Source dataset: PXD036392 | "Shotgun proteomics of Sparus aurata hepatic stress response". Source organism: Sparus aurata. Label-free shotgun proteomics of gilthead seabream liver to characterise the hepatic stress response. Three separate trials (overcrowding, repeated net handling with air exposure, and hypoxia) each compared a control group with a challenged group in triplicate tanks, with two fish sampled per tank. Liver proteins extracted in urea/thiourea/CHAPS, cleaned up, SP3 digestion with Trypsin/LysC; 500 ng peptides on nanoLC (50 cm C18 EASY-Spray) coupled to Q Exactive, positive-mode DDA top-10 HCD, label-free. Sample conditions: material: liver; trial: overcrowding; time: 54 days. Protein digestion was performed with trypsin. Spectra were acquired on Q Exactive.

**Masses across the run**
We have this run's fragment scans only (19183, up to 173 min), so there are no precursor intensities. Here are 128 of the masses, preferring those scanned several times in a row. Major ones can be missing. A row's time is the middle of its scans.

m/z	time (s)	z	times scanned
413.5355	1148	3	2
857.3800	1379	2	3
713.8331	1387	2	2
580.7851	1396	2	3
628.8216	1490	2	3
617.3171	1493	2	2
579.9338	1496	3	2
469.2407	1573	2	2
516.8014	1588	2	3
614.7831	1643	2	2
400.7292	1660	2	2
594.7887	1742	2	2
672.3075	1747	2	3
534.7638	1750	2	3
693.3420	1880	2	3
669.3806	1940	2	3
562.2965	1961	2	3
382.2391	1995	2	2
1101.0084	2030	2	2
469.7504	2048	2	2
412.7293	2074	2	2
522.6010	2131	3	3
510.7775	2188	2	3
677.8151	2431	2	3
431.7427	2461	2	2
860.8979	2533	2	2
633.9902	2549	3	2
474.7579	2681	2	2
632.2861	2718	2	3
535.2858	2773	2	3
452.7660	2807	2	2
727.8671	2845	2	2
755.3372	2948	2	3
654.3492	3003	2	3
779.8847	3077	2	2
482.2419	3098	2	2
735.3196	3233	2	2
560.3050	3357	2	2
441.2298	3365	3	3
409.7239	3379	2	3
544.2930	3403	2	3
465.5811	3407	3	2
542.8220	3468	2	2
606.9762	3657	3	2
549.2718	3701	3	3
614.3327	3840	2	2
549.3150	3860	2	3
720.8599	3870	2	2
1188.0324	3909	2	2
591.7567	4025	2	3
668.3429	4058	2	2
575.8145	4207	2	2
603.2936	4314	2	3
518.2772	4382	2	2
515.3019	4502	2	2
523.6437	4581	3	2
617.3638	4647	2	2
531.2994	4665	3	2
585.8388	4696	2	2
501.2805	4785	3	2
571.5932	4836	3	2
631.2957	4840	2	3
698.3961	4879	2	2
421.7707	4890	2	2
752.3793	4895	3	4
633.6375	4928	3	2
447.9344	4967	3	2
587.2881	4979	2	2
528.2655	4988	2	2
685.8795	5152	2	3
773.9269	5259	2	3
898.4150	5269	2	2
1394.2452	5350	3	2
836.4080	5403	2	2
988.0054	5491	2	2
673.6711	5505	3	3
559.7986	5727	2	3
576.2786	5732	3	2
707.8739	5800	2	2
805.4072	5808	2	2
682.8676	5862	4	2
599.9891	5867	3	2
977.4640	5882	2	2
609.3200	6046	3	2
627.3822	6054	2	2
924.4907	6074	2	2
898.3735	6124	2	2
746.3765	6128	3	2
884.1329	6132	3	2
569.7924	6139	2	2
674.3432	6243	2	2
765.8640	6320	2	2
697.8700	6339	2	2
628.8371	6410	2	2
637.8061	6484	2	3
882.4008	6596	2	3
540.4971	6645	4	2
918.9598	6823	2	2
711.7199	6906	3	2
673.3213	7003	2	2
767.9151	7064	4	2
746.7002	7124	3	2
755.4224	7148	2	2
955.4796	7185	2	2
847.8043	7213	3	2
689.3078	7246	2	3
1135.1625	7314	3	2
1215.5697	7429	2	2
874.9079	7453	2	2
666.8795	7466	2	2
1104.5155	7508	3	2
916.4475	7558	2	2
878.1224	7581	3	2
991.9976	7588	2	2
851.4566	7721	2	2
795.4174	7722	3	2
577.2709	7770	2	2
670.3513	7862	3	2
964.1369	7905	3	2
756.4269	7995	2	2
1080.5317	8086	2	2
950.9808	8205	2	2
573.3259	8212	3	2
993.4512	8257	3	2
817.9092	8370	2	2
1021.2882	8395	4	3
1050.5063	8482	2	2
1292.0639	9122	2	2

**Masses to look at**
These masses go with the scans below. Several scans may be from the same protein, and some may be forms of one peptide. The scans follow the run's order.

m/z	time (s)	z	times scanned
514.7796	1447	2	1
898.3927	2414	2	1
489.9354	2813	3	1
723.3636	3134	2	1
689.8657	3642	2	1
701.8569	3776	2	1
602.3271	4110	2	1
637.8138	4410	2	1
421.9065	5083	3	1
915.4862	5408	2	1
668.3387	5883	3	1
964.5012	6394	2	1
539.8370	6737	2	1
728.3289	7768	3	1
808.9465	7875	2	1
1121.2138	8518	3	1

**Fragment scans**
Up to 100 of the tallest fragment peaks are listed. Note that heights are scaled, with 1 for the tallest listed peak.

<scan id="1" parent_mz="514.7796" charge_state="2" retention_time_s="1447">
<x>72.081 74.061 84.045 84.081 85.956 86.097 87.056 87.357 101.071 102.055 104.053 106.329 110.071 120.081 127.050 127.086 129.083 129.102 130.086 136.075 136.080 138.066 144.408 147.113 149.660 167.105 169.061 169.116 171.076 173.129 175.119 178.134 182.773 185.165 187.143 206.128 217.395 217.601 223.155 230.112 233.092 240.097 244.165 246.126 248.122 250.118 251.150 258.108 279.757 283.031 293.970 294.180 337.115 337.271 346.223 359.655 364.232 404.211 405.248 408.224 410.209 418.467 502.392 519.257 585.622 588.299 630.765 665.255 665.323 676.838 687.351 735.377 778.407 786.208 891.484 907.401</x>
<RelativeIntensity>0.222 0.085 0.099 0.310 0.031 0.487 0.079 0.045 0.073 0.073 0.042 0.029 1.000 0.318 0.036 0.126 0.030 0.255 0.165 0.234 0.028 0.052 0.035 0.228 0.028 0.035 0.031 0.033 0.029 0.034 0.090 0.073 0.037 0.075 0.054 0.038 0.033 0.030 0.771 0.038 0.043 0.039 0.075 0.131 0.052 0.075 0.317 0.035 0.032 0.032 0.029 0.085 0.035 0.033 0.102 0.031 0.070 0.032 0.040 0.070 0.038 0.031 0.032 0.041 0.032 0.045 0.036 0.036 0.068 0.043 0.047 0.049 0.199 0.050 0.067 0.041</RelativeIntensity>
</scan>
Proposed peptides: {"HIIEQNFK": "very strong"}
From: Alpha-2-macroglobulin domain-containing protein (LOC115568597, A0A671V1M2)
Fragment matches: 84.05 = Imm-E-H2O, 84.08 = Imm-K-NH3, 86.10 = Imm-L/I, 87.06 = Imm-N, 101.07 = Imm-Q, 102.06 = Imm-E, 110.07 = Imm-H, 120.08 = Imm-F, 129.10 = y1-H2O, 130.09 = y1-NH3, 147.11 = y1, 223.16 = a2, 230.11 = int. EQ-CO, 240.10 = int. EQ-H2O, 251.15 = b2, 258.11 = int. EQ, 294.18 = y2, 346.22 = b3-H2O, 364.23 = b3, 408.22 = y3, 519.26 = y4-NH3, 665.32 = y5, 735.38 = b6, 778.41 = y6, 891.48 = y7

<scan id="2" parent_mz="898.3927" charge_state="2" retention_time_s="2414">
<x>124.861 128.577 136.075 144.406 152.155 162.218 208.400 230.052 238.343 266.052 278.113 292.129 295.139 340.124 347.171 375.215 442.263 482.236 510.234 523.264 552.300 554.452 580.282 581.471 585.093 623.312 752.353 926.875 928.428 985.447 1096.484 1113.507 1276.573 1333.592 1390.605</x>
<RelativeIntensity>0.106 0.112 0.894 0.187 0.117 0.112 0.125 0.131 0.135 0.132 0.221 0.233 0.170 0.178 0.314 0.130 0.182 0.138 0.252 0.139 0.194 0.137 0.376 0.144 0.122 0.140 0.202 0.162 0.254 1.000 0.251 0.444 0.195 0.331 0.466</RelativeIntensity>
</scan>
Proposed peptides: {"GGYQGGYQGGYQGGYQR": "very strong"}
From: Eukaryotic translation initiation factor 3 subunit C (EIF3C, A0A671YKL5)
Fragment matches: 136.08 = Imm-Y, 278.11 = b3, 292.13 = int. YQ, 523.26 = y4, 580.28 = y5, 928.43 = y8, 985.45 = y9, 1096.48 = y10-NH3, 1113.51 = y10, 1276.57 = y11, 1333.59 = y12, 1390.61 = y13

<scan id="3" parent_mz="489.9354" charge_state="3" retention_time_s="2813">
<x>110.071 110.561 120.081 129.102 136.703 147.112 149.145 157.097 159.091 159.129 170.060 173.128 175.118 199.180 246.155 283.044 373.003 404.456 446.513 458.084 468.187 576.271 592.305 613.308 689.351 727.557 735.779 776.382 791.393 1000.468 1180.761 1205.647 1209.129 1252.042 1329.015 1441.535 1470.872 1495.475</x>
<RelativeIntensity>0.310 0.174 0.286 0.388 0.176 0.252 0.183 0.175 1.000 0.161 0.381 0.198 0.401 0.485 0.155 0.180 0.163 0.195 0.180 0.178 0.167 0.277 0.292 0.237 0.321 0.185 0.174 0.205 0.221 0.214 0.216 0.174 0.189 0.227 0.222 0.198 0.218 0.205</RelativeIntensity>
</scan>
Proposed peptides: {"ILQLSHSLNSEAR": "very strong"}
From: Alpha-2-macroglobulin domain-containing protein (LOC115568597, A0A671V1M2)
Fragment matches: 110.07 = Imm-H, 175.12 = y1, 199.18 = a2, 246.16 = y2, 576.27 = y5, 689.35 = y6, 776.38 = y7, 1000.47 = y9

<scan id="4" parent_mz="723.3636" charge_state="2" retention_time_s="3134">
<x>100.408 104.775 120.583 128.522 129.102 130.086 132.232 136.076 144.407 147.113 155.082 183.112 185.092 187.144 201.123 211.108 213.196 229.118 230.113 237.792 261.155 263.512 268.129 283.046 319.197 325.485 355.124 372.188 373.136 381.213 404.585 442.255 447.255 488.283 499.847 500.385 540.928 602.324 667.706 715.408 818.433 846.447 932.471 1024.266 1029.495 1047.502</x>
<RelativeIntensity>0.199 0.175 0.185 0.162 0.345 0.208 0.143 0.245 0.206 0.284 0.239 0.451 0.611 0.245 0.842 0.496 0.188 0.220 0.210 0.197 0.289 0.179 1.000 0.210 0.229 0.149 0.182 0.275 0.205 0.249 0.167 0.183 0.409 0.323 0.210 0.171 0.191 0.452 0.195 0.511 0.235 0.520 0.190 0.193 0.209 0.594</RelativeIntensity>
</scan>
Proposed peptides: {"(ac)-AATIDNSNAVQATK": "very strong"}
From: Prefoldin subunit 3 (VBP1, A0A671VWW1)
Fragment matches: 129.10 = y1-H2O, 130.09 = y1-NH3, 147.11 = y1, 185.09 = b2, 268.13 = b3-H2O, 319.20 = y3, 372.19 = int. SNAV, 381.21 = b4-H2O, 447.26 = y4, 818.43 = y8, 932.47 = y9, 1029.50 = y10-H2O, 1047.50 = y10
Likely co-fragmented peptide: EVDEQMLNVQNK [z=2] - 229.12 = b2, 261.16 = y2, 488.28 = y4, 602.32 = y5, 715.41 = y6, 846.45 = y7

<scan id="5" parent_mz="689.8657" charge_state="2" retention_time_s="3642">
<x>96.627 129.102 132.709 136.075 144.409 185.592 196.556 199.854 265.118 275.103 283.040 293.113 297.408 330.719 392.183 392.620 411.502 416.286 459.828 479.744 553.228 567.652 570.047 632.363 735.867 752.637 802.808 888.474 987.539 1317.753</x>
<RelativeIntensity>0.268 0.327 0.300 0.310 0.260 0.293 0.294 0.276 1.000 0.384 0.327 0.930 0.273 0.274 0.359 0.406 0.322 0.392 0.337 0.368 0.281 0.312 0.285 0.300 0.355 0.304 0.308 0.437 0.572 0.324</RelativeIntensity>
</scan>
Proposed peptides: {"EYVVQQTDLGVK": "strong"}
From: Probable serine carboxypeptidase CPVL (CPVL, A0A671UP64)
Fragment matches: 129.10 = y1-H2O, 136.08 = Imm-Y, 265.12 = a2, 275.10 = b2-H2O, 293.11 = b2, 392.18 = b3, 416.29 = y4, 632.36 = y6, 888.47 = y8, 987.54 = y9

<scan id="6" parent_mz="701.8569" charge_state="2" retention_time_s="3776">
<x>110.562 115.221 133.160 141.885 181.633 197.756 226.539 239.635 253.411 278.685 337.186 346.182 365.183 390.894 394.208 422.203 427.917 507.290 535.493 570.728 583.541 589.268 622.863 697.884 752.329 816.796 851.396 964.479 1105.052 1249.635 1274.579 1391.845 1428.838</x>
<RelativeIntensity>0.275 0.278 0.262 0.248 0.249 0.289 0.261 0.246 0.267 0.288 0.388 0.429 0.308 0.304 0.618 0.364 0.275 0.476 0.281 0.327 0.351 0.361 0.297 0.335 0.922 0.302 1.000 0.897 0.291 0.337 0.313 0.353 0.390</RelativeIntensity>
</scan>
Proposed peptides: {"GPNGLLVYQDNGR": "strong"}
From: NADH-cytochrome b5 reductase (LOC115585987, A0A671VNW4)
Fragment matches: 346.18 = y3, 422.20 = b5-NH3, 589.27 = y5, 752.33 = y6, 851.40 = y7, 964.48 = y8

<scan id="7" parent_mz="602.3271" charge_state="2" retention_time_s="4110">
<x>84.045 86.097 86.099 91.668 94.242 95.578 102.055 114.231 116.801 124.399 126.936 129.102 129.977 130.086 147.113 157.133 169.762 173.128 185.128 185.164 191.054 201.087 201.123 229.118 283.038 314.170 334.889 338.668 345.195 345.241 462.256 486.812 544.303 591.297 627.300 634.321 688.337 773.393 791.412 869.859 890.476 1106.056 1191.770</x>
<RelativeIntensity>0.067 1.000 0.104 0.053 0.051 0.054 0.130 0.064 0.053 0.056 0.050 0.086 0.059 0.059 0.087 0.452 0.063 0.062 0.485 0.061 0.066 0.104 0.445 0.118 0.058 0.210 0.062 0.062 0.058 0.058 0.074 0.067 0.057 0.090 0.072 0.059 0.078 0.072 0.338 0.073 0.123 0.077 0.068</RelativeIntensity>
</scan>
Proposed peptides: {"IAEVSIEDSIK": "very strong"}
From: Annexin (ANXA6, A0A671U8B3)
Fragment matches: 84.05 = Imm-E-H2O, 86.10 = Imm-L/I, 102.06 = Imm-E, 129.10 = y1-H2O, 130.09 = y1-NH3, 147.11 = y1, 157.13 = a2, 173.13 = int. SI-CO, 185.13 = b2, 201.09 = int. AE, 201.12 = int. SI, 229.12 = int. EV, 314.17 = b3, 462.26 = y4, 591.30 = y5, 791.41 = y7, 890.48 = y8

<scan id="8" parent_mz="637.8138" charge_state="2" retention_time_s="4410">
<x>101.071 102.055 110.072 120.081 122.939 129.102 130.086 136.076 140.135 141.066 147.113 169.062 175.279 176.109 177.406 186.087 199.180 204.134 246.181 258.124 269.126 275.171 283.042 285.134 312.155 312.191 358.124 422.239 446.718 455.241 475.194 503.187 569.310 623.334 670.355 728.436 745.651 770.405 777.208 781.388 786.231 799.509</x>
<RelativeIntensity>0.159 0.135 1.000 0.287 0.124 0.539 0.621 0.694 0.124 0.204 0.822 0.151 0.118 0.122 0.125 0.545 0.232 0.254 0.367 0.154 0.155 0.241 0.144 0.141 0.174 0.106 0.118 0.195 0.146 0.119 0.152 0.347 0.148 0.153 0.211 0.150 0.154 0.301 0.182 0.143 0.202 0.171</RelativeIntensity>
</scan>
Proposed peptides: {"ANAGYQTFFAGK": "very strong"}
From: N-acetylglucosamine-6-sulfatase (GNS, A0A671XAC5)
Fragment matches: 101.07 = Imm-Q, 120.08 = Imm-F, 129.10 = y1-H2O, 130.09 = y1-NH3, 136.08 = Imm-Y, 147.11 = y1, 169.06 = b2-NH3, 186.09 = b2, 204.13 = y2, 275.17 = y3, 422.24 = y4, 569.31 = y5, 670.36 = y6, 781.39 = y7-NH3

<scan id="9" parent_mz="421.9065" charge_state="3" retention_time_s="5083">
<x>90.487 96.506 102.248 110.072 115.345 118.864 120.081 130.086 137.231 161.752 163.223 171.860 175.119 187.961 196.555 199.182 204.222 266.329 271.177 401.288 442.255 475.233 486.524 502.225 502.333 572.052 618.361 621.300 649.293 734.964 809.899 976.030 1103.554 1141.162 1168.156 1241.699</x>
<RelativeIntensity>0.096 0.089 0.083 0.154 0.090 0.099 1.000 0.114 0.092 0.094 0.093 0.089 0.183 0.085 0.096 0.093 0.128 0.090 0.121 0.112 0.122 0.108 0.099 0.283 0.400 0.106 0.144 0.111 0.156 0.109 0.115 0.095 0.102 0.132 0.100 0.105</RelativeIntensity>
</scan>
Proposed peptides: {"TRDEFLTLIR": "very strong"}
From: GTP cyclohydrolase 1 (GCH1, A0A671VRT7)
Fragment matches: 120.08 = Imm-F, 175.12 = y1, 271.18 = y2-NH3, 401.29 = y3, 502.23 = b4, 502.33 = y4, 621.30 = a5, 649.29 = b5

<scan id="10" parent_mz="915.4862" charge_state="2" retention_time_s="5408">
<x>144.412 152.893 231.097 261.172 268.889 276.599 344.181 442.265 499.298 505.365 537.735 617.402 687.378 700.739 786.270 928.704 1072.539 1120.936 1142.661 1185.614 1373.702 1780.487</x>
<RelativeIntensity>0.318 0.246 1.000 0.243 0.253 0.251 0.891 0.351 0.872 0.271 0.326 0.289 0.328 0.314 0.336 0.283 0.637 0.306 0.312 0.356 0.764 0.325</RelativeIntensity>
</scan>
Proposed peptides: {"TELLTSIQQESTPNIR": "strong"}
From: Karyopherin (importin) beta 3 (IPO5, A0A671UIE3)
Fragment matches: 231.10 = b2, 344.18 = b3, 499.30 = y4, 687.38 = y6, 1072.54 = y9, 1185.61 = y10, 1373.70 = y12

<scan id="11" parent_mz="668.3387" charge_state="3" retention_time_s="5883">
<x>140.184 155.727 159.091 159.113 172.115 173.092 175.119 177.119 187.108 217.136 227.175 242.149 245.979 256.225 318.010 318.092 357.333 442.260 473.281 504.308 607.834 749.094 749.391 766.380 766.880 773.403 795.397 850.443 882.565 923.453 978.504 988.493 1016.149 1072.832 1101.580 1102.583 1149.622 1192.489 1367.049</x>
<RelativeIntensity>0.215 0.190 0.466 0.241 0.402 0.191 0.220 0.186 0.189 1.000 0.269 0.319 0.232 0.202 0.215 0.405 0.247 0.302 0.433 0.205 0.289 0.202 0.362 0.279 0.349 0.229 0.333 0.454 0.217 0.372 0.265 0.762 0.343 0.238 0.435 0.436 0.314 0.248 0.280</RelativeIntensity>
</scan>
Proposed peptides: {"MLQVSDDLLSQHYGQLR": "strong"}
From: Nucleoside diphosphate kinase (NME4, A0A671W9T0)
Fragment matches: 175.12 = y1, 217.14 = a2, 318.09 = int. SDD, 473.28 = y4, 607.83 = y10++, 766.38 = y13++, 766.88 = y13++ 13C, 773.40 = y6, 988.49 = y8, 1101.58 = y9, 1102.58 = y9 13C

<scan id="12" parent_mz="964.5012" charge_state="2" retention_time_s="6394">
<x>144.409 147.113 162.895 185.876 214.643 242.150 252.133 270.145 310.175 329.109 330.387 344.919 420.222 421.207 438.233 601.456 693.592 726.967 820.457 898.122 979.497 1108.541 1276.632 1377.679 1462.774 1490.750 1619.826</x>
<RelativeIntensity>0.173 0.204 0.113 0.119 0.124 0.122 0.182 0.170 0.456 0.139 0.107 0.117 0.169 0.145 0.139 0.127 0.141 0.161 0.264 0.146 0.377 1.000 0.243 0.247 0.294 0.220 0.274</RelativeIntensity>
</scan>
Proposed peptides: {"VN(-nh3)GRPLEMVEPATLQYK": "very weak"}
From: Small ribosomal subunit protein uS9 (RPS16, A0A671XB65), if the peptide is right
Fragment matches: 147.11 = y1, 242.15 = int. LQ, 252.13 = int. PAT-H2O, 270.15 = int. PAT, 310.18 = y2, 420.22 = y3-H2O, 421.21 = y3-NH3, 438.23 = y3, 820.46 = y7, 979.50 = b9, 1108.54 = b10, 1276.63 = b12, 1377.68 = b13, 1462.77 = a14, 1490.75 = b14

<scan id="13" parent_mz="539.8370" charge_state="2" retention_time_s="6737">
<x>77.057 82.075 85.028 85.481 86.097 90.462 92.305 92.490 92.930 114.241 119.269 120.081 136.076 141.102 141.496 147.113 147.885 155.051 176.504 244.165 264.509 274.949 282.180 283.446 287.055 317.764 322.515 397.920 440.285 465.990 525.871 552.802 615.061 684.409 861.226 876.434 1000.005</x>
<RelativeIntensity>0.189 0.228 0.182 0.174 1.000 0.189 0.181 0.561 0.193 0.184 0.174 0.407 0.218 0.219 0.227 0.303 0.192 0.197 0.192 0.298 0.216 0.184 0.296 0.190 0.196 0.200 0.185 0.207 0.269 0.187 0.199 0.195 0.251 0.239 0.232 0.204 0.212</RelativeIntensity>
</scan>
Proposed peptides: {"APLLPFPVPK": "very strong"}
From: Isoleucine--tRNA ligase, cytoplasmic (IARS1, A0A671U5C9)
Fragment matches: 86.10 = Imm-L/I, 120.08 = Imm-F, 141.10 = a2, 147.11 = y1, 244.17 = y2, 282.18 = b3, 440.29 = y4, 684.41 = y6

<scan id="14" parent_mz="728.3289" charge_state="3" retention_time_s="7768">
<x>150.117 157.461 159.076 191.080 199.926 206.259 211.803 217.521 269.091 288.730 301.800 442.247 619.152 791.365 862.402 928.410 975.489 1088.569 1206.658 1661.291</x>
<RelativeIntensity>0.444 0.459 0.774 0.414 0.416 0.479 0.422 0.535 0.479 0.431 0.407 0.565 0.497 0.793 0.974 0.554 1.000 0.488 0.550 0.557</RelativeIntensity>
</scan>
Proposed peptides: {"DAYGSDIEEDIIADTSGHFK": "weak"}
From: Annexin (ANXA6, A0A671U8B3), if the peptide is right
Fragment matches: 159.08 = a2, 791.37 = y7, 862.40 = y8, 975.49 = y9, 1088.57 = y10

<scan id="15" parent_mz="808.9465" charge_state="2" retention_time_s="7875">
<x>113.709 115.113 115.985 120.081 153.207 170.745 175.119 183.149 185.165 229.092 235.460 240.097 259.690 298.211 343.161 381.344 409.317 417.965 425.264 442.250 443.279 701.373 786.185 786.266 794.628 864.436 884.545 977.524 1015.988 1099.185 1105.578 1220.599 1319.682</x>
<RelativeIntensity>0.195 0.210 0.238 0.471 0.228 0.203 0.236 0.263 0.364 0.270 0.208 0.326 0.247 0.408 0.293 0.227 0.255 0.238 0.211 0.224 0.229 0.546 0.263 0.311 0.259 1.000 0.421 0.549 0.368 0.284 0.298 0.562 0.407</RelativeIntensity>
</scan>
Proposed peptides: {"LAIVDQLYGMQPLR": "very strong"}
From: Asparagine synthetase [glutamine-hydrolyzing] (ASNS, A0A671WEI7)
Fragment matches: 175.12 = y1, 298.21 = b3, 343.16 = int. VDQ, 701.37 = y6, 864.44 = y7, 977.52 = y8, 1105.58 = y9, 1220.60 = y10, 1319.68 = y11

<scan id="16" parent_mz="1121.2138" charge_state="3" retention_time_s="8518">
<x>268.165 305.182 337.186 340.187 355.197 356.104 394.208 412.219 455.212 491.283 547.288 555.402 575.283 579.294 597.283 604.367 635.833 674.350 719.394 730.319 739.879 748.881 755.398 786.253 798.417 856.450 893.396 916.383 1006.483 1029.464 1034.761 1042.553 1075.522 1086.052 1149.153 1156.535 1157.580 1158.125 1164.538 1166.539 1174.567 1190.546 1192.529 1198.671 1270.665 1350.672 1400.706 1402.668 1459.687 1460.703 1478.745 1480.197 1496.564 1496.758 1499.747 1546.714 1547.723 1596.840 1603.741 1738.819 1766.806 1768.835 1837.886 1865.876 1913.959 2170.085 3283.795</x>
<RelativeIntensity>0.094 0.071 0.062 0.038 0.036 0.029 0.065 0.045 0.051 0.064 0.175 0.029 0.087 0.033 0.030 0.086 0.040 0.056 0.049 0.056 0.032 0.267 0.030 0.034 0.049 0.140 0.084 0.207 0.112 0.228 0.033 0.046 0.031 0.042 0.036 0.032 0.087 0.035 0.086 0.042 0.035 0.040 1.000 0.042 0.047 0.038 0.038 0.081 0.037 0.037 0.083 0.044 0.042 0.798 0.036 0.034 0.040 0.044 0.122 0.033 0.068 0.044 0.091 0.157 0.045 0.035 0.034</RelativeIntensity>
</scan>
Proposed peptides: {"(ac)-MDGRLDADLYPLGSGYVPEIDSVHDISVGTK": "very strong"}
From: Polypyrimidine tract-binding protein 1 (PTBP1, A0A671YY51)
Fragment matches: 268.17 = int. PLG, 305.18 = y3, 340.19 = int. PEI, 355.20 = int. PLGS, 412.22 = int. PLGSG, 455.21 = int. PEID, 491.28 = y5, 575.28 = int. PLGSGY, 579.29 = y11++, 597.28 = b5-H2O, 604.37 = y6, 635.83 = y12++, 719.39 = y7, 730.32 = b6, 739.88 = y14-H2O++, 748.88 = y14++, 798.42 = y15++, 856.45 = y8, 916.38 = b8, 1029.46 = b9, 1042.55 = y10, 1157.58 = y11, 1164.54 = a10, 1192.53 = b10, 1270.67 = y12, 1402.67 = b12, 1459.69 = b13, 1460.70 = b13 13C, 1478.75 = y14-H2O, 1496.76 = y14, 1546.71 = b14, 1547.72 = b14 13C, 1603.74 = b15, 1738.82 = a16, 1766.81 = b16, 1837.89 = a17, 1865.88 = b17, 2170.09 = y21

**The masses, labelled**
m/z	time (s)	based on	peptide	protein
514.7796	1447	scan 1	HIIEQNFK	Alpha-2-macroglobulin domain-containing protein (A0A671V1M2)
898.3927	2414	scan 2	GGYQGGYQGGYQGGYQR	EIF3C
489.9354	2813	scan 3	ILQLSHSLNSEAR	Alpha-2-macroglobulin domain-containing protein (A0A671V1M2)
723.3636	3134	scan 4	(ac)-AATIDNSNAVQATK	VBP1
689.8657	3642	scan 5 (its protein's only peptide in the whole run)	EYVVQQTDLGVK	CPVL (rests on one peptide)
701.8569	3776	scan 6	GPNGLLVYQDNGR	NADH-cytochrome b5 reductase (A0A671VNW4)
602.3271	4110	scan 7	IAEVSIEDSIK	ANXA6
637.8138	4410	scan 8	ANAGYQTFFAGK	GNS
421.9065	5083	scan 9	TRDEFLTLIR	GCH1
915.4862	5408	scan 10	TELLTSIQQESTPNIR	IPO5
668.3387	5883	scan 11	MLQVSDDLLSQHYGQLR	NME4
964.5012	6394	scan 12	VN(-nh3)GRPLEMVEPATLQYK (only a guess)	RPS16, if the peptide is right
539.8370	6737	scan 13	APLLPFPVPK	IARS1
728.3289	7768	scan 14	DAYGSDIEEDIIADTSGHFK (uncertain)	ANXA6, if the peptide is right
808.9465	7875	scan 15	LAIVDQLYGMQPLR	ASNS
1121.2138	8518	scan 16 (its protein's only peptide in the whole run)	(ac)-MDGRLDADLYPLGSGYVPEIDSVHDISVGTK	PTBP1 (rests on one peptide)

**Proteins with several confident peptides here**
- Scans 1 and 3: 2 peptides of Alpha-2-macroglobulin domain-containing protein (LOC115568597, A0A671V1M2). These scans cover residues 139-151 and 164-171 of its 1386 residues.